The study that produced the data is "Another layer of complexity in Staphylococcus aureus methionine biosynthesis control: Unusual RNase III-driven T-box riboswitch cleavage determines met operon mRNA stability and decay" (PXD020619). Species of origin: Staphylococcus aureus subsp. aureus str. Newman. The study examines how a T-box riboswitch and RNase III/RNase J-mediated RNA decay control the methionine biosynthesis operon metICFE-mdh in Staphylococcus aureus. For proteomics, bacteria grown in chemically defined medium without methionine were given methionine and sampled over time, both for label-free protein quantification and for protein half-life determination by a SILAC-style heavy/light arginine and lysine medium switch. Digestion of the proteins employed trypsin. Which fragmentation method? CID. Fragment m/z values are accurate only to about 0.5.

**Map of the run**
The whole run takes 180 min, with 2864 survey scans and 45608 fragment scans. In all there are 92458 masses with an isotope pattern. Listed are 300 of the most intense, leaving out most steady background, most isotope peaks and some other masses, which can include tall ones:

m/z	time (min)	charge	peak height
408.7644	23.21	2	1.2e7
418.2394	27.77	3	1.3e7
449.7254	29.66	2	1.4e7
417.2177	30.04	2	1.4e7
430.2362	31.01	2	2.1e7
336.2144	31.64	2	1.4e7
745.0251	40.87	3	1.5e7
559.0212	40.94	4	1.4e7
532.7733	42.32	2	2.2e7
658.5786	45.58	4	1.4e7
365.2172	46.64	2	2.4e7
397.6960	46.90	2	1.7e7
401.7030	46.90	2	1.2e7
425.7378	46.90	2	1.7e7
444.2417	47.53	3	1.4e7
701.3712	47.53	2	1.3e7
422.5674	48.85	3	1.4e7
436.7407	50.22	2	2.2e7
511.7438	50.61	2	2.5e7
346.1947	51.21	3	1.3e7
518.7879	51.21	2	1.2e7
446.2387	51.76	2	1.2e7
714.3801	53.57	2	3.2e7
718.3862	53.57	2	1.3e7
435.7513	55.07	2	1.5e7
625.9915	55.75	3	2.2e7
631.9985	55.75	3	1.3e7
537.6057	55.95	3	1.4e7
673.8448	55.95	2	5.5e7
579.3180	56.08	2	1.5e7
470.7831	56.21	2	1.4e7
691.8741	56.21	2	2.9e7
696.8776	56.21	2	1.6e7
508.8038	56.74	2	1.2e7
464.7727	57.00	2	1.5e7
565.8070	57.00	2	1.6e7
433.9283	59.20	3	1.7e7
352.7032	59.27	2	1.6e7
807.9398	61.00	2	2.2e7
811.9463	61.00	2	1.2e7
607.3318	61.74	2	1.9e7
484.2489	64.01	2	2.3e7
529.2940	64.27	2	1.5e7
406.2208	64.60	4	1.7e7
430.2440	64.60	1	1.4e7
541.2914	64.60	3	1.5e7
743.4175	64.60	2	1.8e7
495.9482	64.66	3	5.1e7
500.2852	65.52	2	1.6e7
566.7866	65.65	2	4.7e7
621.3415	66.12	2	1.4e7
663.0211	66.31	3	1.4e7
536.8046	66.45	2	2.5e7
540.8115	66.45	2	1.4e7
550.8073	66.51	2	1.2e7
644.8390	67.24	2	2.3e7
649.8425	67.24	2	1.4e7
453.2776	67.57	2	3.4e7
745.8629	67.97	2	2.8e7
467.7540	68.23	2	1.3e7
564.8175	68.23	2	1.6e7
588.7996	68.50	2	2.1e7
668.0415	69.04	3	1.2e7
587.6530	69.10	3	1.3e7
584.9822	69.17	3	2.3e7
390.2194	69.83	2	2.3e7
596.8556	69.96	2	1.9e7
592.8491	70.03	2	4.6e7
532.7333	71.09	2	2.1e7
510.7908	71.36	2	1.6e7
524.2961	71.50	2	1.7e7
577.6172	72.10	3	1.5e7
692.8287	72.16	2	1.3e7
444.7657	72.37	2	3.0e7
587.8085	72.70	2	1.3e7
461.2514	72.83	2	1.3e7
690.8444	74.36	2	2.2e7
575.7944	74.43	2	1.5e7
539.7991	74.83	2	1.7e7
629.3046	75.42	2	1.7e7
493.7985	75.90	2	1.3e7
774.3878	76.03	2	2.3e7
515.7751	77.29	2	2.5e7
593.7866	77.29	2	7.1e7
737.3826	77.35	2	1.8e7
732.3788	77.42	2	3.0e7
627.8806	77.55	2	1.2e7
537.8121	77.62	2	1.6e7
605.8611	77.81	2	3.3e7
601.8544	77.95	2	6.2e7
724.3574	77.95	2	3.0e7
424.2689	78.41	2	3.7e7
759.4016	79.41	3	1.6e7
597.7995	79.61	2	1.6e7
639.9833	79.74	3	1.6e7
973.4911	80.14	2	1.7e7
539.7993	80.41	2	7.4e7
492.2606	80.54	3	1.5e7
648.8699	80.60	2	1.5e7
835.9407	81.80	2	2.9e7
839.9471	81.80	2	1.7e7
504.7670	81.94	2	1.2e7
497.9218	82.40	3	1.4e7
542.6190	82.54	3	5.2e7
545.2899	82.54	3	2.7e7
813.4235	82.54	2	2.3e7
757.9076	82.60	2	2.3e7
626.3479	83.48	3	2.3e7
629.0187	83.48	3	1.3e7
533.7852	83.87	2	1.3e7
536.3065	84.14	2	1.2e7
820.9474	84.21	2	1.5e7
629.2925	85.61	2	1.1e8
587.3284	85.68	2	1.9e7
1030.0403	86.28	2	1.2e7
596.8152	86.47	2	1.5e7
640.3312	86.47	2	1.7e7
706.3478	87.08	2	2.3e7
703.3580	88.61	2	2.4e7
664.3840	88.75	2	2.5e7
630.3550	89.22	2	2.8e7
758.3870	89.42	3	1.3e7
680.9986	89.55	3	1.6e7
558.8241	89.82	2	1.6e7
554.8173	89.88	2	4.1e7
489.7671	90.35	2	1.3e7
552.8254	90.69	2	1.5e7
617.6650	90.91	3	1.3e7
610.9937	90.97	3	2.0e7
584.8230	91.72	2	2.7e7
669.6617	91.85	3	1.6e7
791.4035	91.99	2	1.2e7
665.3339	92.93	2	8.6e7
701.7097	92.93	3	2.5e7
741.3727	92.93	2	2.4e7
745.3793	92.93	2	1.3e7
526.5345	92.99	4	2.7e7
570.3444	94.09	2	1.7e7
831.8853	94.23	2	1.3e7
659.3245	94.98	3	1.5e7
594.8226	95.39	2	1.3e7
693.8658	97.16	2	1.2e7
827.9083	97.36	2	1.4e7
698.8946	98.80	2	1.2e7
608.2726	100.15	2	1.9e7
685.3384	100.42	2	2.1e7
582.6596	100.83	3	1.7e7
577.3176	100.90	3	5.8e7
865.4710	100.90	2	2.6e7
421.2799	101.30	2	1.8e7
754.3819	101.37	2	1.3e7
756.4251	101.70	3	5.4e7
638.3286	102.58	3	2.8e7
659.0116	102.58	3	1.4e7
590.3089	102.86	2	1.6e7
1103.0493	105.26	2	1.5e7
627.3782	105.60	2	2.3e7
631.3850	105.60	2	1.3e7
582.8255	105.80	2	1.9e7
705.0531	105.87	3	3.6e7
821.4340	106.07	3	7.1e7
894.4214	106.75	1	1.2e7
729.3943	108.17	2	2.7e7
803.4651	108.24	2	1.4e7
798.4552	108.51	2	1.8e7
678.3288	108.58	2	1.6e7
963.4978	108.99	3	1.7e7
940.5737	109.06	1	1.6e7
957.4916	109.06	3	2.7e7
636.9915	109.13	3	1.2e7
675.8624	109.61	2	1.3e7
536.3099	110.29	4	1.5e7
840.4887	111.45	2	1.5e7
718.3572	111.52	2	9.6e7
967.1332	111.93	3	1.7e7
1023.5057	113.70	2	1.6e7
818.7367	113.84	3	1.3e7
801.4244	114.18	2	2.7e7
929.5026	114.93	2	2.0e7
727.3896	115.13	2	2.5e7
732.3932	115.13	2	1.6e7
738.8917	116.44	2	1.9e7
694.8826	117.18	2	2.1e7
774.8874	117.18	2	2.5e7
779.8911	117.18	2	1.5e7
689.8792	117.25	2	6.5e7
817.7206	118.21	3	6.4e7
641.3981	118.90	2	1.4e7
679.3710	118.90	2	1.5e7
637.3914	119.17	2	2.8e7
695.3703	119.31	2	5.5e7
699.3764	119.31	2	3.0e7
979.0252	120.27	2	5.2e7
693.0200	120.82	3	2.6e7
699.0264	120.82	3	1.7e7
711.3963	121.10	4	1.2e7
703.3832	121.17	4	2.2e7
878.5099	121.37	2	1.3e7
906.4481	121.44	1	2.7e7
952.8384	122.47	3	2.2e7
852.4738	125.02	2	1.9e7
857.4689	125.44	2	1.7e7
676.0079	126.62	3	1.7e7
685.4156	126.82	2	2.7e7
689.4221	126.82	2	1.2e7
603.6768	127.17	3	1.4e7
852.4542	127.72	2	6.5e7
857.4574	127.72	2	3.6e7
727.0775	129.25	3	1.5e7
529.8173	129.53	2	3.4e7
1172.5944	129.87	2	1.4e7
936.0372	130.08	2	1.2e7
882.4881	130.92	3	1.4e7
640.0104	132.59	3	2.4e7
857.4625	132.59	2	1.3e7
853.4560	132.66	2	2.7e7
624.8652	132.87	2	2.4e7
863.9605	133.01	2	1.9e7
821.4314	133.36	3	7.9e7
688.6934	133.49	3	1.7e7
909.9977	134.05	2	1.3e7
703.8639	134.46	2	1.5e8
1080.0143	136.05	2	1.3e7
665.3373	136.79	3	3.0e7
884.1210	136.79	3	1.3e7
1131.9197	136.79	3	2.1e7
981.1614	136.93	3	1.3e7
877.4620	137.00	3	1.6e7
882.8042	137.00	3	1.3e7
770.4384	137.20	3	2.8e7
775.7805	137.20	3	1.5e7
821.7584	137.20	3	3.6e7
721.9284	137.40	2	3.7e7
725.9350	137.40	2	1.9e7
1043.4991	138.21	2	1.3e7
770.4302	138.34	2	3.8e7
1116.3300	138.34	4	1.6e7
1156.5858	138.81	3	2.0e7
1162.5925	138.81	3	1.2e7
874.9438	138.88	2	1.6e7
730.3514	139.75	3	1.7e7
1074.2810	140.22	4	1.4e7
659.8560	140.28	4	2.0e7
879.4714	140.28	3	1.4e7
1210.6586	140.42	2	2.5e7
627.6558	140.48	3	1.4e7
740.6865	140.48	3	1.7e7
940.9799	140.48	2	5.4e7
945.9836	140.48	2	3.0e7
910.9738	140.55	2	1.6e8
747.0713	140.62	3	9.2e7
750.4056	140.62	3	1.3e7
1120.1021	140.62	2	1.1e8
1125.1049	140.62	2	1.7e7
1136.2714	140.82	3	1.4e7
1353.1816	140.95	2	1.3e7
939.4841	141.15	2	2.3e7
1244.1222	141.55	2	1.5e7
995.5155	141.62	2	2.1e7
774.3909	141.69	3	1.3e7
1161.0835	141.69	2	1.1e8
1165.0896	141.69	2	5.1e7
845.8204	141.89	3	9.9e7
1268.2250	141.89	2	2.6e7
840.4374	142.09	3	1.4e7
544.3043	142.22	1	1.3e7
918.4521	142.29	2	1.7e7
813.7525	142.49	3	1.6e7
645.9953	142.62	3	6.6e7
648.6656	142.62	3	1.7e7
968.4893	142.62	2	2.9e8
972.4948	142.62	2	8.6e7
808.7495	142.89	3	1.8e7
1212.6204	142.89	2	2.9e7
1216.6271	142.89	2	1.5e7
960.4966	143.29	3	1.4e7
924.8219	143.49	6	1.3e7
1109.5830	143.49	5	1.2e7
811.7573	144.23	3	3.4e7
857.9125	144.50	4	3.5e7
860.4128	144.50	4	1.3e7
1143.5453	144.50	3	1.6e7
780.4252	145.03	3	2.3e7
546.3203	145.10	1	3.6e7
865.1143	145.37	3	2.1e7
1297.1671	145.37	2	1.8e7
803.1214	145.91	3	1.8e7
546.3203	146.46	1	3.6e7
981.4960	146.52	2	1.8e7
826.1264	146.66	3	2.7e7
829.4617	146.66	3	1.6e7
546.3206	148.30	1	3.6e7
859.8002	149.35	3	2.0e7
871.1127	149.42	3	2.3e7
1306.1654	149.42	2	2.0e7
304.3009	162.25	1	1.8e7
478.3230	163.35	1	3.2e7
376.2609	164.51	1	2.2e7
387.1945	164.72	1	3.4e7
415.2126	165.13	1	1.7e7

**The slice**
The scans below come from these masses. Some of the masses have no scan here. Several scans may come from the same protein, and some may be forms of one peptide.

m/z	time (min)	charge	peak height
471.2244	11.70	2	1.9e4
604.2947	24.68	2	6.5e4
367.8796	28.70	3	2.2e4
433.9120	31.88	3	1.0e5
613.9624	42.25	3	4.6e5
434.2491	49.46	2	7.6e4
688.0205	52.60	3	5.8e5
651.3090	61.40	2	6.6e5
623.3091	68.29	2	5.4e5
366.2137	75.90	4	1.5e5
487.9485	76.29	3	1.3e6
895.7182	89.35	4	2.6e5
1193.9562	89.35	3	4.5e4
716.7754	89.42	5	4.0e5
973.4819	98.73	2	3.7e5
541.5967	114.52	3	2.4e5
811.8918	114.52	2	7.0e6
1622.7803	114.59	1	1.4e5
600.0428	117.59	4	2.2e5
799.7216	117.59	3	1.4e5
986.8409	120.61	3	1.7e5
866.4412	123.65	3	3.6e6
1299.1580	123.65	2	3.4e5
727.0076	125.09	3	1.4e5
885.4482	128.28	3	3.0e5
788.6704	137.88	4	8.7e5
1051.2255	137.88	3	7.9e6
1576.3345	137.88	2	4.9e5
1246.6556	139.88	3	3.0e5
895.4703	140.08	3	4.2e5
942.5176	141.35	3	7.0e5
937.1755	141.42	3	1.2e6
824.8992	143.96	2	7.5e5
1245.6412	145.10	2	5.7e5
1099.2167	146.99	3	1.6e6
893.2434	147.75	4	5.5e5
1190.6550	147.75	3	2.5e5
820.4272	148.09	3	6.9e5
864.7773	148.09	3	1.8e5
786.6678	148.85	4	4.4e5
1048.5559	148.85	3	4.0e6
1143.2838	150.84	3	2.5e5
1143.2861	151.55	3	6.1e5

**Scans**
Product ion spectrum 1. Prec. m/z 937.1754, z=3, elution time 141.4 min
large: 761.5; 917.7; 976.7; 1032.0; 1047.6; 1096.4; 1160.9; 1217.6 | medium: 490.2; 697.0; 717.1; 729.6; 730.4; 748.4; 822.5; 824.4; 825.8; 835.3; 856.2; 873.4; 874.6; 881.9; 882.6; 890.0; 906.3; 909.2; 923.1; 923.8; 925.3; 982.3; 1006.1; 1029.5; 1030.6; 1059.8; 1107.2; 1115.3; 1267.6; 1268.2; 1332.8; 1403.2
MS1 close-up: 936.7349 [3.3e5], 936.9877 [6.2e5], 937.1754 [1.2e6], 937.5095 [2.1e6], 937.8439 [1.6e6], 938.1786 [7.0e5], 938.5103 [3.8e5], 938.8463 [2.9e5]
Fragment annotation: 490.2 is y4 or b9 2+, 717.1 is b13-H2O 2+, 730.4 is y6-H2O, 748.4 is y6, 761.5 is b14 2+, 825.8 is b15 2+, 881.9 is b16 2+, 917.7 is b17 2+, 976.7 is y8, 982.3 is b18 2+, 1029.5 is y9-H2O, 1030.6 is y9-H2O isotope, 1032.0 is b19 2+, 1047.6 is y9, 1096.4 is b20 2+, 1160.9 is b21 2+ or y10, 1217.6 is b22 2+, 1267.6 is b23 2+
Assignment: GLNIELKPLELTEAQLAEVEELTEK
Match confidence: 0.90
From: Octanoyltransferase LipM (lipM, A0A0H3K8B7)

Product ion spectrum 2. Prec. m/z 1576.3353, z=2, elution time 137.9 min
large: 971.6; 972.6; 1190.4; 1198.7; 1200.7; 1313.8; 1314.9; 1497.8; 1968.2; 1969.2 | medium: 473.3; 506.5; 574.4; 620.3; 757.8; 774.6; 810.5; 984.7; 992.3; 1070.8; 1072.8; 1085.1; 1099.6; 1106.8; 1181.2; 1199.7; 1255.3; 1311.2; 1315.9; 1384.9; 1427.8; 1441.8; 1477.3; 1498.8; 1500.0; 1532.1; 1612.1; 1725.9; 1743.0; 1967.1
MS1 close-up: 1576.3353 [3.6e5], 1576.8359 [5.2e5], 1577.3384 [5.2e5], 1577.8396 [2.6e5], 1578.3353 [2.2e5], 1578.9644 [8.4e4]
Fragment annotation: 774.6 is b7, 971.6 is y7, 972.6 is y7 isotope, 984.7 is b9, 1099.6 is y8, 1198.7 is y9, 1199.7 is y9 isotope, 1313.8 is y10, 1314.9 is y10 isotope, 1497.8 is y12, 1498.8 is y12 isotope, 1967.1 is y16
Assignment: TVALFIEPISNPQMIAIDVKPYYQLC[Carbamidomethyl]K
Match confidence: 0.90
From: homocysteine desulfhydrase (NWMN_0351, A0A0H3KEB2)

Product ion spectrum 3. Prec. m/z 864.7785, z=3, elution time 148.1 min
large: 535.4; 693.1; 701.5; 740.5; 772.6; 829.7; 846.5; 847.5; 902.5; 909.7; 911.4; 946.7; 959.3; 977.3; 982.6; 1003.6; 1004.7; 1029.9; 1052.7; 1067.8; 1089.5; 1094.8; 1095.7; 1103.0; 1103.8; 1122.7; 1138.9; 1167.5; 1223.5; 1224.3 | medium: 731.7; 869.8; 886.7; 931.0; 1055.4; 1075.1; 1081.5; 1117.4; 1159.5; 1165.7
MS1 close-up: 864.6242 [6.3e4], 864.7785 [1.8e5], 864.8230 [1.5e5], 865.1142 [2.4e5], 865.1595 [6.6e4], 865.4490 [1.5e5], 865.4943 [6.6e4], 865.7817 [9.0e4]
Fragment annotation: 535.4 is y4, 693.1 is b13 2+, 982.6 is y8, 1029.9 is b19 2+, 1055.4 is b10, 1095.7 is y9, 1103.0 is b20 2+, 1159.5 is b21 2+
Assignment: EIADNADNVLLDTIIENGFFIQK
Match confidence: 0.60
From: Staphylococcal accessory gene regulator protein C (agrC, A0A0H3K9P2), if the peptide is right

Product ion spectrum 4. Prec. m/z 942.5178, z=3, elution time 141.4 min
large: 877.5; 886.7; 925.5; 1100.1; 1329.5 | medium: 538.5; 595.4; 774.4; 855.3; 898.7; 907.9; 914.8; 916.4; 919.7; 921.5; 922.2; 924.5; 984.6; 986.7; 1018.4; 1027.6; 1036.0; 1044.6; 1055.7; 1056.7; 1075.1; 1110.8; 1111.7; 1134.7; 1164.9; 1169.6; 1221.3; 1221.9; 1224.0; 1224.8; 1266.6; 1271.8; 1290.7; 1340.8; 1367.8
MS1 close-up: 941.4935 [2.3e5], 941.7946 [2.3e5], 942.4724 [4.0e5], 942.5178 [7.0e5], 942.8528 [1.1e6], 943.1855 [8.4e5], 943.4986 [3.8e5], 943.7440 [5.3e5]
Fragment annotation: 855.3 is y7, 877.5 is b16-H2O 2+ or b16-NH3 2+, 921.5 is b17 2+, 984.6 is y8, 986.7 is b9, 1036.0 is b19 2+, 1055.7 is y9, 1100.1 is b20 2+, 1164.9 is b21 2+, 1221.3 is b22 2+, 1271.8 is b23 2+, 1329.5 is b12, 1367.8 is y12
Assignment: GLNIELK[Label:13C(6)15N(2)]PLELTEAQLAEVEELTEK[Label:13C(6)15N(2)]
Match confidence: 0.90
From: Octanoyltransferase LipM (lipM, A0A0H3K8B7)

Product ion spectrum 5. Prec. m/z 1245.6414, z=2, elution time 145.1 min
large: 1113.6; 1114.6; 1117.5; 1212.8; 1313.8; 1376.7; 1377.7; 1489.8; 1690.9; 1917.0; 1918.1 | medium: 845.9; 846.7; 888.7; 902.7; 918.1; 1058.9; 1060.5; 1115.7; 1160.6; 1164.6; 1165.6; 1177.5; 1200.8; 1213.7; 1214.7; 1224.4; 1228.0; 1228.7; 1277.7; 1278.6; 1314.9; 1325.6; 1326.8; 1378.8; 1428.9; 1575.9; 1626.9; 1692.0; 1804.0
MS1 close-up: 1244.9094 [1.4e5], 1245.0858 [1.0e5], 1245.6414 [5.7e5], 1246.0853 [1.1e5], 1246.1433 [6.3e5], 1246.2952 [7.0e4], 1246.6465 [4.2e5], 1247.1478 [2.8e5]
Fragment annotation: 902.7 is b15 2+, 918.1 is y15 2+, 1058.9 is b18 2+, 1060.5 is y18 2+, 1117.5 is y19 2+, 1160.6 is b10-NH3 or y20 2+, 1177.5 is b10, 1200.8 is y10, 1313.8 is y11, 1314.9 is y11 isotope, 1428.9 is y12, 1575.9 is b13, 1690.9 is b14, 1692.0 is b14 isotope, 1804.0 is b15, 1917.0 is b16, 1918.1 is b16 isotope
Assignment: [Carbamidomethyl]-LSLGVENYEDIERDIIQALDK
Match confidence: 0.75
From: homocysteine desulfhydrase (NWMN_0351, A0A0H3KEB2), if the peptide is right

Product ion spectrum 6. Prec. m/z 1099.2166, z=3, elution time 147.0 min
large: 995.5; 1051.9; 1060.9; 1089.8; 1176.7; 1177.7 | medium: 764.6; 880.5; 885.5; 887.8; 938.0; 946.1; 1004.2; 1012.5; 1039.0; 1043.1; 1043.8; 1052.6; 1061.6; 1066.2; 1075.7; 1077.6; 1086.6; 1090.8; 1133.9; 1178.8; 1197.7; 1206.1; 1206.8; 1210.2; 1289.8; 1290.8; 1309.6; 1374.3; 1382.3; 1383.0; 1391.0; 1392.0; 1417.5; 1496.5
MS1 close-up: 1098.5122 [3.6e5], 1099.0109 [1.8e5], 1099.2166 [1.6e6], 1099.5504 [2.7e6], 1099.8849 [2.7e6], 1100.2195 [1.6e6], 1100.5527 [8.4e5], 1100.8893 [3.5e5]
Fragment annotation: 764.6 is y6, 880.5 is b15-H2O 2+, 885.5 is b8, 1004.2 is b18 2+, 1060.9 is b19 2+, 1089.8 is y9, 1090.8 is y9 isotope, 1176.7 is y10, 1177.7 is y10 isotope, 1206.1 is y21 2+, 1289.8 is y11, 1391.0 is y12 or y24 2+, 1417.5 is y25-H2O 2+
Assignment: DESLAQQLFDFHNMTGATLSPIDSYLLLR
Match confidence: 0.90
From: homocysteine desulfhydrase (NWMN_0351, A0A0H3KEB2)

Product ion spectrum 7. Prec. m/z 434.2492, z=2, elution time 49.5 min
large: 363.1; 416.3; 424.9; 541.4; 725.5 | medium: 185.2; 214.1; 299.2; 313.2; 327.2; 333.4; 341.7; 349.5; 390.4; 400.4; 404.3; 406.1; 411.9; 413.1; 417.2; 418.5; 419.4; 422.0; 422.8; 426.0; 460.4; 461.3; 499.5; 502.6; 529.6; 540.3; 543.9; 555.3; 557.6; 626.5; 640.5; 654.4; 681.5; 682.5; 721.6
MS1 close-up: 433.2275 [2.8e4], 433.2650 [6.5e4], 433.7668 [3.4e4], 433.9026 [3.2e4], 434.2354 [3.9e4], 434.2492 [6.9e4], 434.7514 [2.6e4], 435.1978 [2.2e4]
Fragment annotation: 185.2 is y1, 214.1 is b3, 313.2 is y3, 327.2 is b4, 363.1 is y7 2+, 424.9 is p-H2O 2+, 541.4 is y5, 555.3 is b6, 626.5 is b7, 654.4 is y6, 725.5 is y7
Assignment: AAAIDLAGR[Label:13C(6)15N(4)]
Match confidence: 0.99
From: Flotillin-like protein FloA (floA, A6QHB6)

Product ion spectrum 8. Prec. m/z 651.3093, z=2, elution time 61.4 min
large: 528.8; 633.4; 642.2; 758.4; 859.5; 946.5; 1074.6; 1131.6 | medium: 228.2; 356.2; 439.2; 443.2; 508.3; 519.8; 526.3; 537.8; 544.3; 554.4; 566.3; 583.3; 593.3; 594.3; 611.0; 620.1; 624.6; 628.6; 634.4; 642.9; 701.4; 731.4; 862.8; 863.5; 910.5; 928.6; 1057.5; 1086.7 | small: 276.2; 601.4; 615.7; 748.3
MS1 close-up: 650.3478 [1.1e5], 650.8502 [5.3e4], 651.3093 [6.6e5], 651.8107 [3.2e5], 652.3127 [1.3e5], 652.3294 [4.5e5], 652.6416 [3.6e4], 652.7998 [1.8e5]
Fragment annotation: 228.2 is b2, 276.2 is y2, 356.2 is b3, 439.2 is y3, 443.2 is b4, 526.3 is b5-H2O, 528.8 is y9-H2O 2+, 537.8 is y9 2+, 544.3 is b5, 554.4 is y4, 566.3 is y10 2+, 583.3 is b6-H2O, 601.4 is b6, 642.2 is p-H2O 2+, 701.4 is y5, 731.4 is b7-NH3, 748.3 is b7, 758.4 is y6, 859.5 is y7, 863.5 is b8, 928.6 is y8-H2O, 946.5 is y8, 1057.5 is y9-NH3, 1074.6 is y9, 1131.6 is y10
Assignment: [Carbamidomethyl]-LGQSTGFDYTR
Match confidence: 0.90
From: homocysteine desulfhydrase (NWMN_0351, A0A0H3KEB2)

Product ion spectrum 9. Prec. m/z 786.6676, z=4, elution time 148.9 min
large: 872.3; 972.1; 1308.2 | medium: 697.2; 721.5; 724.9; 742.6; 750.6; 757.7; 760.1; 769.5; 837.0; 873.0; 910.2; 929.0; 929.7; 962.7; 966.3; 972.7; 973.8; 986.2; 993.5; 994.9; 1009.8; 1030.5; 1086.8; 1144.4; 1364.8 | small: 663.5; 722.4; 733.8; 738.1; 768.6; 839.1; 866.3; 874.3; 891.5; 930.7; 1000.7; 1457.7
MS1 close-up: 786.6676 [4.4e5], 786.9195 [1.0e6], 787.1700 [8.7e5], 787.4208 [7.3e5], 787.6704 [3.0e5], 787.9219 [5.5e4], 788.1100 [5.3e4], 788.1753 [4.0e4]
Fragment annotation: 760.1 is b13 2+, 872.3 is b23 3+, 874.3 is b15 2+, 891.5 is y16 2+, 910.2 is b24 3+, 929.0 is b25 3+, 972.1 is b26 3+, 972.7 is y9, 973.8 is y9 isotope, 994.9 is b17 2+, 1009.8 is b27 3+, 1030.5 is b18 2+, 1086.8 is b19 2+, 1144.4 is b20 2+, 1308.2 is b23 2+
Assignment: LSLGVENYEDIERDIIQALDKAQIGEIV
Match confidence: 0.90
From: homocysteine desulfhydrase (NWMN_0351, A0A0H3KEB2)

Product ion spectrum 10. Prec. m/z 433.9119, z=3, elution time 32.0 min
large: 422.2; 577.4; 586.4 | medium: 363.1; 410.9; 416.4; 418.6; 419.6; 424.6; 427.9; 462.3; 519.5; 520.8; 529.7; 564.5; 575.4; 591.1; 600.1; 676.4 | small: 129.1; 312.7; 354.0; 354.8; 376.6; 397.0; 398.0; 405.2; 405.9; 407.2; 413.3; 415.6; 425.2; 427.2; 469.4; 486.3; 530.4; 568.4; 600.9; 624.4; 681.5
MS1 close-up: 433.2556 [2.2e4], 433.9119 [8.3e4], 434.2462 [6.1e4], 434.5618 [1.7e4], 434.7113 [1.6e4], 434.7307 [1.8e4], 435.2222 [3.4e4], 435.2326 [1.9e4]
Fragment annotation: 312.7 is b6 2+, 363.1 is y3, 407.2 is y7 2+, 413.3 is b4-NH3, 419.6 is b8 2+, 462.3 is y4, 486.3 is y9 2+, 520.8 is y10-H2O 2+, 529.7 is y10 2+, 575.4 is y5, 577.4 is y11-H2O 2+, 586.4 is y11 2+, 624.4 is b6, 676.4 is y6
Assignment: KLSTGHTLVMGR
Match confidence: 0.99
From: Dihydrofolate reductase (folA, P0A017)

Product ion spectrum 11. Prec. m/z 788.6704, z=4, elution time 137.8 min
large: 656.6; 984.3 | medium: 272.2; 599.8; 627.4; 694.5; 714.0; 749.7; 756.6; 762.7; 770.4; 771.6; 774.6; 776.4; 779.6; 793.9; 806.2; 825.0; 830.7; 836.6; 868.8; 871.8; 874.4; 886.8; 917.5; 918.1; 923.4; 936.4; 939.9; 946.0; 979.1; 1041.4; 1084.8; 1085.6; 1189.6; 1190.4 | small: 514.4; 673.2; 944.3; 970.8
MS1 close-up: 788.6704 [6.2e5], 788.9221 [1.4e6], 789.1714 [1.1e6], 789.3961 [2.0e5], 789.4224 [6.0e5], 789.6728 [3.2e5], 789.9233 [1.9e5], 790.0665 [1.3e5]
Fragment annotation: 272.2 is b3, 514.4 is b5-H2O, 599.8 is y9 2+, 627.4 is b6-H2O, 656.6 is y16 3+, 694.5 is y5-NH3 or y17 3+, 714.0 is y11 2+, 749.7 is y12 2+, 756.6 is b7-H2O, 762.7 is b14-H2O 2+, 774.6 is b7, 806.2 is y13 2+, 830.7 is y21-H2O 3+, 836.6 is y21 3+, 871.8 is y14 2+, 874.4 is y6, 923.4 is y23 3+, 984.3 is y16 2+, 1041.4 is y17 2+, 1084.8 is y18 2+, 1189.6 is y20 2+
Assignment: TVALFIEPISNPQMIAIDVKPYYQLC[Carbamidomethyl]K
Match confidence: 0.99
From: homocysteine desulfhydrase (NWMN_0351, A0A0H3KEB2)

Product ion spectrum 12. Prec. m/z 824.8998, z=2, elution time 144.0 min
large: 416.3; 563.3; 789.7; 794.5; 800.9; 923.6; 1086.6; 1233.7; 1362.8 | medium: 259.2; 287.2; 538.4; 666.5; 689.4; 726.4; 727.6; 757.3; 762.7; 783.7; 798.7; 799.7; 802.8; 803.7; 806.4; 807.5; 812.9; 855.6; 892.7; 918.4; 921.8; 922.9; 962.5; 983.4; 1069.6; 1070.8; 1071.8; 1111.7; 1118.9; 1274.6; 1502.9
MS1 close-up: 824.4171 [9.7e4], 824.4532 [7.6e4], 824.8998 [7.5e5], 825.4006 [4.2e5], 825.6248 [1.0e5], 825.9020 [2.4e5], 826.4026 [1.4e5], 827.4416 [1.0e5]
Fragment annotation: 259.2 is a2, 287.2 is b2, 416.3 is b3, 538.4 is y4, 563.3 is b4, 666.5 is y5, 726.4 is b5, 794.5 is y6, 855.6 is b6, 923.6 is y7, 983.4 is b7, 1069.6 is y8-NH3, 1086.6 is y8, 1111.7 is b8, 1233.7 is y9, 1274.6 is b9, 1362.8 is y10
Assignment: [Delta:H(2)C(2)]-LFEFYEQQYDIK
Match confidence: 0.90
From: homocysteine desulfhydrase (NWMN_0351, A0A0H3KEB2)

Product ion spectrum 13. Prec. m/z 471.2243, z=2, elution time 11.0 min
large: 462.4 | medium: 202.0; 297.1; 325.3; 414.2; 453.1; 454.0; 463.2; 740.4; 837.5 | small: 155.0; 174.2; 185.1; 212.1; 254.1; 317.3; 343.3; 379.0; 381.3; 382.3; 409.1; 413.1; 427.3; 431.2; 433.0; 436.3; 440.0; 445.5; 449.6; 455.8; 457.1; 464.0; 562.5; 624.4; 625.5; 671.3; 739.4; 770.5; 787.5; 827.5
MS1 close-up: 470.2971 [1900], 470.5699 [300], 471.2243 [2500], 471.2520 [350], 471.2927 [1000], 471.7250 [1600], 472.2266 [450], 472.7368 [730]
Fragment annotation: nothing assigned
Assignment: no peptide assigned

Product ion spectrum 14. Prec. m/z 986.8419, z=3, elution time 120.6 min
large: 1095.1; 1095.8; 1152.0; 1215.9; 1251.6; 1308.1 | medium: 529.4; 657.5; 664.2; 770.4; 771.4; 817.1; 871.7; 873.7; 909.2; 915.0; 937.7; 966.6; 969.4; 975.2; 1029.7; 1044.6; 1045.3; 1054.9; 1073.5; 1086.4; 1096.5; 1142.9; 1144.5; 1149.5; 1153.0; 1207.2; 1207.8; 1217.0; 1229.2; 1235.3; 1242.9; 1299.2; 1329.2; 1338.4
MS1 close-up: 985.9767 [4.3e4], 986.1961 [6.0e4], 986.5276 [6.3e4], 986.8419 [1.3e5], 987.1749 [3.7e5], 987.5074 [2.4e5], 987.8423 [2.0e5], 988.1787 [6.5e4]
Fragment annotation: 529.4 is b5, 657.5 is b6, 770.4 is b7, 771.4 is b7 isotope, 871.7 is b8, 915.0 is y26 3+, 937.7 is y18 2+, 966.6 is b9-H2O, 1029.7 is y9, 1044.6 is y20 2+, 1086.4 is y21-H2O 2+, 1095.1 is y21 2+, 1142.9 is y22-H2O 2+, 1152.0 is y22 2+, 1215.9 is y23 2+, 1251.6 is y24 2+, 1308.1 is y25 2+
Assignment: DTQLAQITLTDDSTGAIANPIHLSTAYK
Match confidence: 0.90
From: homocysteine desulfhydrase (NWMN_0351, A0A0H3KEB2)

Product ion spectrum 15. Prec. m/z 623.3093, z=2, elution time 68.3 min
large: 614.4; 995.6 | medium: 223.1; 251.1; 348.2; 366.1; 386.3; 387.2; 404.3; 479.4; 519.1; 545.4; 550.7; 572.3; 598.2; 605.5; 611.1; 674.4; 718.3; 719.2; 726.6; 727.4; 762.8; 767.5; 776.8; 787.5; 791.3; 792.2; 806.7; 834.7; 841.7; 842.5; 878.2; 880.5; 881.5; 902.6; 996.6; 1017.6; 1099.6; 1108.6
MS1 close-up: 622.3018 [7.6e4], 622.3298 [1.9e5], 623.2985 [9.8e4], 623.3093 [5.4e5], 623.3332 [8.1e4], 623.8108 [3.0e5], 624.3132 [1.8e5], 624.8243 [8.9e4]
Fragment annotation: 223.1 is a2, 251.1 is b2, 348.2 is b3-H2O, 366.1 is b3, 386.3 is y3-H2O, 387.2 is y3-NH3, 404.3 is y3, 479.4 is b4, 614.4 is p-H2O 2+, 727.4 is b6, 767.5 is y6, 842.5 is b7, 880.5 is y7, 881.5 is y7 isotope, 995.6 is y8, 996.6 is y8 isotope, 1099.6 is b9, 1108.6 is y9
Assignment: HLDLFTDQEK
Match confidence: 0.99
From: Alkylhydroperoxidase AhpD family protein (NWMN_2371, A0A0H3KIR5)

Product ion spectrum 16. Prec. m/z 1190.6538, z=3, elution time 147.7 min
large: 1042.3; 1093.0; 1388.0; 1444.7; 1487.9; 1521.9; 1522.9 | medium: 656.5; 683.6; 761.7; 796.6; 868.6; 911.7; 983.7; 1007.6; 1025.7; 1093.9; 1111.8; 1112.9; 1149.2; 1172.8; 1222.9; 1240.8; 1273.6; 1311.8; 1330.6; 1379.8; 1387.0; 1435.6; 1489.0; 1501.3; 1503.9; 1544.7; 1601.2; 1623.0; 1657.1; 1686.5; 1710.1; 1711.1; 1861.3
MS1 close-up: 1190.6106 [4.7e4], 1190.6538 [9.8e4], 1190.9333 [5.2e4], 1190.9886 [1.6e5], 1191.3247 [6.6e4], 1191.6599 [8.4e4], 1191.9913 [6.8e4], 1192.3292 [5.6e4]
Fragment annotation: 656.5 is y6, 683.6 is b7, 761.7 is y15 2+, 796.6 is b8, 868.6 is y8, 911.7 is b9, 983.7 is y9, 1025.7 is b10, 1042.3 is y20 2+, 1093.0 is y21 2+, 1111.8 is y11, 1112.9 is y11 isotope, 1149.2 is y22 2+, 1222.9 is y23 2+, 1240.8 is y12, 1273.6 is y24 2+, 1311.8 is y13, 1330.6 is y25 2+, 1387.0 is b13, 1388.0 is y26 2+, 1435.6 is y27-H2O 2+, 1444.7 is y27 2+, 1487.9 is b14, 1489.0 is b14 isotope, 1501.3 is y28 2+, 1503.9 is y15-H2O, 1521.9 is y15, 1522.9 is y15 isotope, 1544.7 is y29 2+, 1601.2 is y30 2+, 1623.0 is y16, 1710.1 is y17, 1711.1 is y17 isotope, 1861.3 is b17
Assignment: AKGLLSIIDNTFLTPYLSTPLAEGADIVLHSATK
Match confidence: 0.99
From: homocysteine desulfhydrase (NWMN_0351, A0A0H3KEB2)

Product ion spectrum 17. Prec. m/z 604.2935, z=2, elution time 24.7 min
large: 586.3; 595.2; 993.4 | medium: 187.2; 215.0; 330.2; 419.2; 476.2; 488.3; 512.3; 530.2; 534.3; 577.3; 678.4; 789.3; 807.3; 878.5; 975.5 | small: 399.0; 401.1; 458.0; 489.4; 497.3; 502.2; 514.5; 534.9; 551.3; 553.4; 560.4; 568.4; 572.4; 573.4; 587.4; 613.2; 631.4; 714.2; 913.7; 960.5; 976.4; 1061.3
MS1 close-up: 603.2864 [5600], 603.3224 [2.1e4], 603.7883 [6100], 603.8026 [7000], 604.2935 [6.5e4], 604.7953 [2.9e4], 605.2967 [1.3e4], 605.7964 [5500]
Fragment annotation: 187.2 is a2, 215.0 is b2, 330.2 is b3, 419.2 is y4, 476.2 is y5, 497.3 is y10 2+, 502.2 is a5, 512.3 is b5-H2O, 530.2 is b5, 560.4 is y6-NH3, 577.3 is y6, 595.2 is p-H2O 2+, 613.2 is b6-H2O, 631.4 is b6, 678.4 is y7, 714.2 is b7-H2O, 807.3 is y8, 878.5 is y9, 960.5 is b10, 975.5 is y10-H2O, 993.4 is y10, 1061.3 is b11
Assignment: TIDAETTGGNTK
Match confidence: 0.99
From: Serine protease HtrA-like (NWMN_1621, A0A0H3K902)

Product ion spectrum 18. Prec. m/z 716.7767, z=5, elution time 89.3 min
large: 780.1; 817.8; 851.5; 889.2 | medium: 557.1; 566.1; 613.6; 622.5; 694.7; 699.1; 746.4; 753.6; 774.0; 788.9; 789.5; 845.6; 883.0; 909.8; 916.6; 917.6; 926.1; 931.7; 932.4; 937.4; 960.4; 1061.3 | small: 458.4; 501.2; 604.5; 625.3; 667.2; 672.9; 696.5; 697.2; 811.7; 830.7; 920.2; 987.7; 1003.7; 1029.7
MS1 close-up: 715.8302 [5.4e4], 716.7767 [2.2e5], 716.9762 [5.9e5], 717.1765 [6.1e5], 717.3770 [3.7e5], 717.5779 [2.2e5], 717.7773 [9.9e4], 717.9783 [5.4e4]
Fragment annotation: 458.4 is b4-H2O, 566.1 is b10 2+, 604.5 is b5, 622.5 is b11 2+, 746.4 is y21 3+, 753.6 is y13 2+, 780.1 is y22 3+, 817.8 is y23 3+, 845.6 is y15 2+ or y24-H2O 3+, 851.5 is y24 3+, 889.2 is y25 3+, 909.8 is y17 2+, 916.6 is b8, 917.6 is b8 isotope, 931.7 is y8, 960.4 is y18 2+, 1003.7 is y19 2+, 1029.7 is b9, 1061.3 is y20 2+
Assignment: MKDTQLAQITLTDDSTGAIANPIHLSTAYKHPK
Match confidence: 0.90
From: homocysteine desulfhydrase (NWMN_0351, A0A0H3KEB2)

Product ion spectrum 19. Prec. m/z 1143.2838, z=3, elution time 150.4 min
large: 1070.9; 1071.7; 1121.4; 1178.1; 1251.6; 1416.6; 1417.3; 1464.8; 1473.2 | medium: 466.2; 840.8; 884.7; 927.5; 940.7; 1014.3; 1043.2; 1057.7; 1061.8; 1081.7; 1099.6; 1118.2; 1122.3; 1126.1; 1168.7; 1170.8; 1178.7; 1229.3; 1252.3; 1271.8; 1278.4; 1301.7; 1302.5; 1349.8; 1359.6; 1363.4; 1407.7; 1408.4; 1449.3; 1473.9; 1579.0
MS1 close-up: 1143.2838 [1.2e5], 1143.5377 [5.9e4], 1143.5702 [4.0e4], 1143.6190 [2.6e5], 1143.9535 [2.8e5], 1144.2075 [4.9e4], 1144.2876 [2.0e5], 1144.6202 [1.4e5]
Fragment annotation: 466.2 is b5-H2O, 840.8 is y16 2+, 927.5 is b9, 940.7 is y18 2+, 1061.8 is y20-H2O 2+, 1070.9 is y20 2+, 1121.4 is y21 2+, 1168.7 is y11, 1170.8 is b11-NH3, 1178.1 is y22 2+, 1251.6 is y23 2+, 1252.3 is b24 2+, 1271.8 is b12-NH3, 1301.7 is y24 2+, 1416.6 is y26 2+, 1473.2 is y27 2+, 1579.0 is y15
Assignment: GLLSIIDNTFLTPYLSTPLAEGADIVLH[Carbamidomethyl]SATK
Match confidence: 0.30
From: homocysteine desulfhydrase (NWMN_0351, A0A0H3KEB2), if the peptide is right

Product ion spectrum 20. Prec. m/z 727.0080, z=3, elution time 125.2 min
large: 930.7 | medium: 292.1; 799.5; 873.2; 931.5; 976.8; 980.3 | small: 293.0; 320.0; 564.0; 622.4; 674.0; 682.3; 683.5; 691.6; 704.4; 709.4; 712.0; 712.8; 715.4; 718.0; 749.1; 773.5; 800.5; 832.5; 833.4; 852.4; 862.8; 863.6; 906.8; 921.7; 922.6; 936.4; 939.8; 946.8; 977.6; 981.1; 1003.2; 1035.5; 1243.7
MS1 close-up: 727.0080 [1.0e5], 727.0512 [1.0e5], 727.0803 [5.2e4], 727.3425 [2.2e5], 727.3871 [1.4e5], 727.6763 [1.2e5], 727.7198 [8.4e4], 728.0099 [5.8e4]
Fragment annotation: 292.1 is a2, 691.6 is y11 2+, 749.1 is y12 2+, 799.5 is y13 2+, 873.2 is y14 2+, 921.7 is y15-H2O 2+, 930.7 is y15 2+, 980.3 is y16 2+
Assignment: [Carbamidomethyl]-YVDFTDYEQVEKEITDK
Match confidence: 0.80
From: homocysteine desulfhydrase (NWMN_0351, A0A0H3KEB2), if the peptide is right

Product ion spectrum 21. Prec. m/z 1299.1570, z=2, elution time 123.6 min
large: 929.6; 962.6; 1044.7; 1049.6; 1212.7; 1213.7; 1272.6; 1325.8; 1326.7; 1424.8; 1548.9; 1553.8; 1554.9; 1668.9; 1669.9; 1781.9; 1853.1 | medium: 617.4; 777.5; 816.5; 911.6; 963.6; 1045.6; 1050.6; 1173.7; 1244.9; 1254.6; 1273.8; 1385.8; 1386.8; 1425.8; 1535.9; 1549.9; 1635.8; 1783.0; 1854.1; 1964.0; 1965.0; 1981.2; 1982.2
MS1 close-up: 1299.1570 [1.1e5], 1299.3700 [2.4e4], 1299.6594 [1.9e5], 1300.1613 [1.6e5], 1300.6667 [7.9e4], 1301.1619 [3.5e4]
Fragment annotation: 617.4 is b5, 777.5 is y7, 816.5 is b7, 911.6 is b8-H2O, 929.6 is b8, 962.6 is y9, 963.6 is y9 isotope, 1044.7 is b9, 1045.6 is b9 isotope, 1049.6 is y10, 1050.6 is y10 isotope, 1173.7 is b10, 1212.7 is y11, 1213.7 is y11 isotope, 1254.6 is b11-H2O, 1272.6 is b11, 1273.8 is b11 isotope, 1325.8 is y12, 1326.7 is y12 isotope, 1385.8 is b12, 1386.8 is b12 isotope, 1424.8 is y13, 1425.8 is y13 isotope, 1535.9 is y14-H2O, 1548.9 is b13, 1549.9 is b13 isotope, 1553.8 is y14, 1554.9 is y14 isotope, 1635.8 is b14, 1668.9 is y15, 1669.9 is y15 isotope, 1781.9 is y16, 1783.0 is y16 isotope, 1853.1 is y17, 1854.1 is y17 isotope, 1964.0 is y18-NH3, 1965.0 is y18-NH3 isotope, 1981.2 is y18, 1982.2 is y18 isotope
Assignment: KC[Carbamidomethyl]QSLQAIDEVLYSGQTGMLSLR
Match confidence: 0.99
From: homocysteine desulfhydrase (NWMN_0351, A0A0H3KEB2)

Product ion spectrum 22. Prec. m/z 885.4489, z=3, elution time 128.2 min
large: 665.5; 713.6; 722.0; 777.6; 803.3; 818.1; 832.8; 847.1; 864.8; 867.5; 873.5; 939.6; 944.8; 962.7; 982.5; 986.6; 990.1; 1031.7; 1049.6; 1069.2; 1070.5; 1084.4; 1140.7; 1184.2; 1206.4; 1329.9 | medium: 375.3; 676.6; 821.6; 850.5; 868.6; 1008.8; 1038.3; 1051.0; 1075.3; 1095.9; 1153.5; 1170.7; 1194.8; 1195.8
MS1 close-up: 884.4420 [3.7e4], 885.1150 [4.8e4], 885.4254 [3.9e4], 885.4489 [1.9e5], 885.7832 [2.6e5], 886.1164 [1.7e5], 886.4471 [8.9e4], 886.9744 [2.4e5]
Fragment annotation: 375.3 is y3, 665.5 is b11 2+, 676.6 is y6, 722.0 is b12 2+, 777.6 is y7, 803.3 is b13 2+, 847.1 is b14 2+, 873.5 is b7, 939.6 is b16 2+, 962.7 is y9, 986.6 is b8, 990.1 is b17 2+, 1049.6 is y10, 1075.3 is b19-H2O 2+, 1084.4 is b19 2+, 1140.7 is b20 2+, 1184.2 is b21 2+, 1329.9 is b11
Assignment: [Carbamidomethyl]-KC[Carbamidomethyl]QSLQAIDEVLYSGQTGMLSLR
Match confidence: 0.40
Could also be: K[Carbamidomethyl]C[Carbamidomethyl]QSLQAIDEVLYSGQTGMLSLR (confidence 0.05)
From: homocysteine desulfhydrase (NWMN_0351, A0A0H3KEB2), if the peptide is right

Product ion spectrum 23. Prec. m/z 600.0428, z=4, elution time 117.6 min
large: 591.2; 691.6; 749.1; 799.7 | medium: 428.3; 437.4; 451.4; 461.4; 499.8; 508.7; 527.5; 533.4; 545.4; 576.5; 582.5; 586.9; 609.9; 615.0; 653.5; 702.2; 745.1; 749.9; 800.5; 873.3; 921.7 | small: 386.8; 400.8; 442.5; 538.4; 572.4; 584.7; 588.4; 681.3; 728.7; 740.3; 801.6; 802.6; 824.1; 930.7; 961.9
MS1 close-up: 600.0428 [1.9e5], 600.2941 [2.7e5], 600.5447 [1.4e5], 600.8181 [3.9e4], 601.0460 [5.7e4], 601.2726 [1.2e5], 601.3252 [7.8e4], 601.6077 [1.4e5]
Fragment annotation: 499.8 is y12 3+ or b8-H2O 2+, 533.4 is y13 3+, 538.4 is b4, 545.4 is y9 2+, 576.5 is y14-H2O 3+, 582.5 is y14 3+, 609.9 is y10 2+, 691.6 is y11 2+, 702.2 is y17-H2O 3+, 749.1 is y12 2+, 799.7 is y13 2+, 921.7 is y15-H2O 2+
Assignment: FKYVDFTDYEQVEKEITDK
Match confidence: 0.90
From: homocysteine desulfhydrase (NWMN_0351, A0A0H3KEB2)

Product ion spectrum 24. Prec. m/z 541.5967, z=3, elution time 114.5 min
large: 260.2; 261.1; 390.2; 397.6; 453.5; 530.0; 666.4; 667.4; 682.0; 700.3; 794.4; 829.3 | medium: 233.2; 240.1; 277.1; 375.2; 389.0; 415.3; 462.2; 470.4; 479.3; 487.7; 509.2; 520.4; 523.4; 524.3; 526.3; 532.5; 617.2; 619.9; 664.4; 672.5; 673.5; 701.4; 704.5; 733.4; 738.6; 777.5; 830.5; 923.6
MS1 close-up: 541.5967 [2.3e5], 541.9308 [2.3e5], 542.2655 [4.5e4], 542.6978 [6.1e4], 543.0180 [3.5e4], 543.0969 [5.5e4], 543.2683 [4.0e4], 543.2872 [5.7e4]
Relative to scan 12, this peptide measures about 26.02 Da lighter. Recurring here: scan 12's y5 and y6. Moved by the same mass: scan 12's b3 to 390.2, b5 to 700.3, b6 to 829.3.
Fragment annotation: 233.2 is a2, 260.2 is y2, 375.2 is y3, 390.2 is b3, 397.6 is y6 2+, 415.3 is b6 2+, 462.2 is y7 2+, 470.4 is b7-H2O 2+, 479.3 is b7 2+, 509.2 is a4, 617.2 is y9 2+, 666.4 is y5, 667.4 is y5 isotope, 682.0 is y10 2+, 700.3 is b5, 701.4 is b5 isotope, 794.4 is y6, 829.3 is b6, 830.5 is b6 isotope
Assignment: LFEFYEQQYDIK
Match confidence: 0.99
From: homocysteine desulfhydrase (NWMN_0351, A0A0H3KEB2)

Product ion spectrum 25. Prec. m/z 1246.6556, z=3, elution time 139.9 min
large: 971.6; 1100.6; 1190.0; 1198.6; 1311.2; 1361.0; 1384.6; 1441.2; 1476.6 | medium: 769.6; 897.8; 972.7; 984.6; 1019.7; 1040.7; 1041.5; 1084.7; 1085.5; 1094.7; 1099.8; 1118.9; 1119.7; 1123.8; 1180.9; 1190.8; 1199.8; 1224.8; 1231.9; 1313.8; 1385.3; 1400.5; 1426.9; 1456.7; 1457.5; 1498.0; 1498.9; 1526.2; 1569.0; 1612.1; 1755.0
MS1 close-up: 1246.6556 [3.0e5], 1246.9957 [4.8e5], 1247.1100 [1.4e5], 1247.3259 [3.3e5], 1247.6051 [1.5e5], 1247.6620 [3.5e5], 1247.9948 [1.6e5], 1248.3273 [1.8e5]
Relative to scan 2, the neutral mass is about 586.29 Da heavier. The peaks in common include scan 2's y7, y8, y9, y10 and y12. Moved by the same mass: that scan's b7 to 1361.0 (b12 here).
Fragment annotation: 769.6 is b7-H2O, 971.6 is y7, 972.7 is y7 isotope, 1084.7 is y18 2+, 1099.8 is y8, 1118.9 is b10, 1119.7 is b10 isotope, 1180.9 is y20-H2O 2+ or y9-H2O, 1190.0 is y20 2+, 1198.6 is y9, 1199.8 is y9 isotope, 1231.9 is b11, 1313.8 is y10, 1361.0 is b12, 1384.6 is y23 2+ or b25 2+, 1426.9 is y11, 1441.2 is y24 2+, 1476.6 is y25 2+, 1498.0 is y12, 1498.9 is y12 isotope, 1526.2 is y26 2+
Assignment: EITDKTVALFIEPISNPQMIAIDVKPYYQLC[Carbamidomethyl]K
Match confidence: 0.99
From: homocysteine desulfhydrase (NWMN_0351, A0A0H3KEB2)

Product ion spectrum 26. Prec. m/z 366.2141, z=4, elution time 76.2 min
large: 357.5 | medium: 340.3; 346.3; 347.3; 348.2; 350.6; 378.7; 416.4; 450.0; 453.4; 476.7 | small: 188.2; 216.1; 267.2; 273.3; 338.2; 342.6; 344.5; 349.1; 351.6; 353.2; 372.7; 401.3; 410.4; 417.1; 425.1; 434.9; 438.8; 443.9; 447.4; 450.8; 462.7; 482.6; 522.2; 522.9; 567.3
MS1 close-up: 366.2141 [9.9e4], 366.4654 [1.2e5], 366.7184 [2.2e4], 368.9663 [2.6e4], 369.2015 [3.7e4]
Fragment annotation: 346.3 is y8 3+, 378.7 is y9 3+, 416.4 is y10 3+, 450.0 is y11 3+ or y7 2+, 462.7 is b8 2+, 567.3 is y9 2+
Assignment: NTIPHTFLHLIR
Match confidence: 0.95
From: Dihydrofolate reductase (folA, P0A017)

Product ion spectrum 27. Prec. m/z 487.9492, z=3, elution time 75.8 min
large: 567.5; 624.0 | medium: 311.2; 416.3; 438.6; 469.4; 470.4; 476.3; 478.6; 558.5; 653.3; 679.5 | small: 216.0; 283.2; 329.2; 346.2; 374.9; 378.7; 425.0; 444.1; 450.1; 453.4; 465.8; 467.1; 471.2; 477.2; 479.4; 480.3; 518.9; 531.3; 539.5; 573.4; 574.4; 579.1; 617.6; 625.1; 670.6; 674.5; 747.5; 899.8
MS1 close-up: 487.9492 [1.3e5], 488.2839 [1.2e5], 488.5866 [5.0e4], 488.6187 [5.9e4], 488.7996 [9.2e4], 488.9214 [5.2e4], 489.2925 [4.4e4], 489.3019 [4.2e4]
Fragment annotation: 216.0 is b2, 311.2 is b3-H2O, 329.2 is b3, 518.9 is y8 2+, 531.3 is b9 2+, 558.5 is y9-H2O 2+, 567.5 is y9 2+, 624.0 is y10 2+, 674.5 is y11 2+
Assignment: NTIPHTFLHLIR
Match confidence: 0.99
From: Dihydrofolate reductase (folA, P0A017)

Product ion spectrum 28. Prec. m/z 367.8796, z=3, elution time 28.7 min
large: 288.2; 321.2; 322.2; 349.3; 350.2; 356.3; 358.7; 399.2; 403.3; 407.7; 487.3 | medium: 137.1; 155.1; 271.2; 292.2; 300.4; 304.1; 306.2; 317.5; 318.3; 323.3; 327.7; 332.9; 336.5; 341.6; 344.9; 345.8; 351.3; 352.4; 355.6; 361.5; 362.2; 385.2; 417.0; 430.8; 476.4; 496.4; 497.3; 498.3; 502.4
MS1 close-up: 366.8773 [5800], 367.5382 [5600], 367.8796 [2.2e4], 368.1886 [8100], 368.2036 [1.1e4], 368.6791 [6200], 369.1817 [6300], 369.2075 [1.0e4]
Fragment annotation: 288.2 is y2, 350.2 is b6 2+, 362.2 is p-H2O 3+, 385.2 is y3-H2O, 403.3 is y3, 407.7 is b7 2+, 430.8 is y7 2+, 487.3 is y8 2+, 502.4 is y4
Assignment: KIKDDVDLR
Match confidence: 0.65
Could also be: KLKDDVDLR (confidence 0.10)
From: Serine protease HtrA-like (NWMN_1621, A0A0H3K902), if the peptide is right

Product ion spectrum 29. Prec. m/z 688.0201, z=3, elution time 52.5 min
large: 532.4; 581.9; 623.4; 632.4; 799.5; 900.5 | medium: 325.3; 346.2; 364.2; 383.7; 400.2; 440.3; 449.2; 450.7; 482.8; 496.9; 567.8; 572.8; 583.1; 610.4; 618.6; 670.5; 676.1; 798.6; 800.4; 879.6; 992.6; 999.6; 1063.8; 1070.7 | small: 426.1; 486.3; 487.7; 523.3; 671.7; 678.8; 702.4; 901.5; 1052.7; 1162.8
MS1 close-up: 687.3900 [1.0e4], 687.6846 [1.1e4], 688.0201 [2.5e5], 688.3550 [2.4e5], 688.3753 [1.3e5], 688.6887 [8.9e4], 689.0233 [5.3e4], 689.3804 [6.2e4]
Fragment annotation: nothing assigned
Assignment: no confident match

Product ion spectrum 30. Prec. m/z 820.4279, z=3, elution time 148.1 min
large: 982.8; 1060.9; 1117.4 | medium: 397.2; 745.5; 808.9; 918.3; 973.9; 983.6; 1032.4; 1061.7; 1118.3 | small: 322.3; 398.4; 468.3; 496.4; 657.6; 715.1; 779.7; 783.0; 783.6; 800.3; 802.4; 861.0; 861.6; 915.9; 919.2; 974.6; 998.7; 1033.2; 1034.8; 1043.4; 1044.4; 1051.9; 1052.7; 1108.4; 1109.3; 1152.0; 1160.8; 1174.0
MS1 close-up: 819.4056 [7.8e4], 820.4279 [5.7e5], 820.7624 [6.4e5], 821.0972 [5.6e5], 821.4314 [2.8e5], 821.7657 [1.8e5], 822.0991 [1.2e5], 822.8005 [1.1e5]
Fragment annotation: 322.3 is b3-H2O, 397.2 is b4, 398.4 is b4 isotope, 468.3 is a5, 496.4 is b5, 745.5 is y19 3+, 779.7 is y13 2+, 800.3 is y7, 861.0 is y14 2+, 918.3 is y15 2+, 973.9 is y16-H2O 2+ or y16-NH3 2+, 982.8 is y16 2+, 1032.4 is y17 2+, 1060.9 is y18 2+, 1117.4 is y19 2+
Assignment: [Delta:H(2)C(2)]-LSLGVENYEDIERDIIQALDK
Match confidence: 0.85
From: homocysteine desulfhydrase (NWMN_0351, A0A0H3KEB2)

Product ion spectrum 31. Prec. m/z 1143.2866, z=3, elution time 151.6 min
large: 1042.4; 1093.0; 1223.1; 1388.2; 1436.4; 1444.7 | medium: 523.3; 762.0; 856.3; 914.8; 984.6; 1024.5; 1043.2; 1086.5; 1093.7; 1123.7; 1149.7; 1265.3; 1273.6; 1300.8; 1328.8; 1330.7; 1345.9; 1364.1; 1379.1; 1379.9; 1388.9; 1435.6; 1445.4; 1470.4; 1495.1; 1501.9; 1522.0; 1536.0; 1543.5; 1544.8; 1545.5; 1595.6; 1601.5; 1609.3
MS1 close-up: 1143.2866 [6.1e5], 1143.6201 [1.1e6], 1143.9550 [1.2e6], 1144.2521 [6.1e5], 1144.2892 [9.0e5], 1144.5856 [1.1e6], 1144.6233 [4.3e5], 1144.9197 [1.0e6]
Fragment annotation: 523.3 is b5-H2O, 984.6 is b9, 1042.4 is y20 2+, 1093.0 is y21 2+, 1093.7 is y11-H2O, 1223.1 is b23 2+ or y23 2+, 1273.6 is y24 2+, 1330.7 is y25 2+, 1345.9 is b12, 1388.2 is y26 2+, 1444.7 is y27 2+, 1522.0 is y15
Assignment: [Carbamidomethyl]-GLLSIIDNTFLTPYLSTPLAEGADIVLHSATK
Match confidence: 0.30
From: homocysteine desulfhydrase (NWMN_0351, A0A0H3KEB2), if the peptide is right

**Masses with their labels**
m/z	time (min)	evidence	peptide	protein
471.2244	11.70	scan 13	unknown	-
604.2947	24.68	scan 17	TIDAETTGGNTK	Serine protease HtrA-like (A0A0H3K902)
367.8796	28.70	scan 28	KIKDDVDLR (uncertain)	Serine protease HtrA-like (A0A0H3K902), if the peptide is right
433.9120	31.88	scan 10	KLSTGHTLVMGR	folA
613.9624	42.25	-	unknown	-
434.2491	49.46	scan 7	AAAIDLAGR[Label:13C(6)15N(4)]	floA
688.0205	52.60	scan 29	unknown	-
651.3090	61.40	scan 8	[Carbamidomethyl]-LGQSTGFDYTR	homocysteine desulfhydrase (A0A0H3KEB2)
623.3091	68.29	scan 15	HLDLFTDQEK	Alkylhydroperoxidase AhpD family protein (A0A0H3KIR5)
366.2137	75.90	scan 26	NTIPHTFLHLIR	folA
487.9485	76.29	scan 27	NTIPHTFLHLIR	folA
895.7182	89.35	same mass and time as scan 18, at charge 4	MKDTQLAQITLTDDSTGAIANPIHLSTAYKHPK	homocysteine desulfhydrase (A0A0H3KEB2)
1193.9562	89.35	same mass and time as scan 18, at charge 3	MKDTQLAQITLTDDSTGAIANPIHLSTAYKHPK	homocysteine desulfhydrase (A0A0H3KEB2)
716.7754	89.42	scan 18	MKDTQLAQITLTDDSTGAIANPIHLSTAYKHPK	homocysteine desulfhydrase (A0A0H3KEB2)
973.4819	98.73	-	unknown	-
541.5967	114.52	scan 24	LFEFYEQQYDIK	homocysteine desulfhydrase (A0A0H3KEB2)
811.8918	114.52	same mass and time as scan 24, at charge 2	LFEFYEQQYDIK	homocysteine desulfhydrase (A0A0H3KEB2)
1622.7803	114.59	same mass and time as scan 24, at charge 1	LFEFYEQQYDIK	homocysteine desulfhydrase (A0A0H3KEB2)
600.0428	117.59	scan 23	FKYVDFTDYEQVEKEITDK	homocysteine desulfhydrase (A0A0H3KEB2)
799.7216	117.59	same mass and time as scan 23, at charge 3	FKYVDFTDYEQVEKEITDK	homocysteine desulfhydrase (A0A0H3KEB2)
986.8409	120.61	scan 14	DTQLAQITLTDDSTGAIANPIHLSTAYK	homocysteine desulfhydrase (A0A0H3KEB2)
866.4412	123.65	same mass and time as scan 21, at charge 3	KC[Carbamidomethyl]QSLQAIDEVLYSGQTGMLSLR	homocysteine desulfhydrase (A0A0H3KEB2)
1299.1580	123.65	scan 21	KC[Carbamidomethyl]QSLQAIDEVLYSGQTGMLSLR	homocysteine desulfhydrase (A0A0H3KEB2)
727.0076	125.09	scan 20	[Carbamidomethyl]-YVDFTDYEQVEKEITDK (uncertain)	homocysteine desulfhydrase (A0A0H3KEB2), if the peptide is right
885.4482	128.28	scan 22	[Carbamidomethyl]-KC[Carbamidomethyl]QSLQAIDEVLYSGQTGMLSLR (only a guess)	homocysteine desulfhydrase (A0A0H3KEB2), if the peptide is right
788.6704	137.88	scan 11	TVALFIEPISNPQMIAIDVKPYYQLC[Carbamidomethyl]K	homocysteine desulfhydrase (A0A0H3KEB2)
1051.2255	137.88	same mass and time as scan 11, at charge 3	TVALFIEPISNPQMIAIDVKPYYQLC[Carbamidomethyl]K	homocysteine desulfhydrase (A0A0H3KEB2)
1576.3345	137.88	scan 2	TVALFIEPISNPQMIAIDVKPYYQLC[Carbamidomethyl]K	homocysteine desulfhydrase (A0A0H3KEB2)
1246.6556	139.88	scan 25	EITDKTVALFIEPISNPQMIAIDVKPYYQLC[Carbamidomethyl]K	homocysteine desulfhydrase (A0A0H3KEB2)
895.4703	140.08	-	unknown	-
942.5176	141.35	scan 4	GLNIELK[Label:13C(6)15N(2)]PLELTEAQLAEVEELTEK[Label:13C(6)15N(2)]	lipM
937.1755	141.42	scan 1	GLNIELKPLELTEAQLAEVEELTEK	lipM
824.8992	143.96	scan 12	[Delta:H(2)C(2)]-LFEFYEQQYDIK	homocysteine desulfhydrase (A0A0H3KEB2)
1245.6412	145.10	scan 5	[Carbamidomethyl]-LSLGVENYEDIERDIIQALDK (uncertain)	homocysteine desulfhydrase (A0A0H3KEB2), if the peptide is right
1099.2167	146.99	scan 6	DESLAQQLFDFHNMTGATLSPIDSYLLLR	homocysteine desulfhydrase (A0A0H3KEB2)
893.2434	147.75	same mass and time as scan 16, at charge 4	AKGLLSIIDNTFLTPYLSTPLAEGADIVLHSATK	homocysteine desulfhydrase (A0A0H3KEB2)
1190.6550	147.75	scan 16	AKGLLSIIDNTFLTPYLSTPLAEGADIVLHSATK	homocysteine desulfhydrase (A0A0H3KEB2)
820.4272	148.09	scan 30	[Delta:H(2)C(2)]-LSLGVENYEDIERDIIQALDK	homocysteine desulfhydrase (A0A0H3KEB2)
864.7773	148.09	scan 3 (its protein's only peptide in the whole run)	EIADNADNVLLDTIIENGFFIQK (uncertain)	agrC, if the peptide is right (rests on one peptide)
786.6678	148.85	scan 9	LSLGVENYEDIERDIIQALDKAQIGEIV	homocysteine desulfhydrase (A0A0H3KEB2)
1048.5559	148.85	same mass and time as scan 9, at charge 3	LSLGVENYEDIERDIIQALDKAQIGEIV	homocysteine desulfhydrase (A0A0H3KEB2)
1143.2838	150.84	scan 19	GLLSIIDNTFLTPYLSTPLAEGADIVLH[Carbamidomethyl]SATK (only a guess)	homocysteine desulfhydrase (A0A0H3KEB2), if the peptide is right
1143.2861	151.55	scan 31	[Carbamidomethyl]-GLLSIIDNTFLTPYLSTPLAEGADIVLHSATK (only a guess)	homocysteine desulfhydrase (A0A0H3KEB2), if the peptide is right

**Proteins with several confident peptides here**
- Scans 2, 6, 8, 9, 11, 12, 14, 16, 18, 21, 23, 24, 25 and 30: 12 peptides of homocysteine desulfhydrase (NWMN_0351, A0A0H3KEB2). These scans cover residues 1-44, 102-193, 210-238, 260-282 and 340-367 of its 367 residues. Scans 5, 19, 20, 22 and 31 may belong here too.
- Scans 10, 26 and 27: 2 peptides of Dihydrofolate reductase (folA, P0A017). These scans cover residues 34-45 and 146-157 of its 159 residues.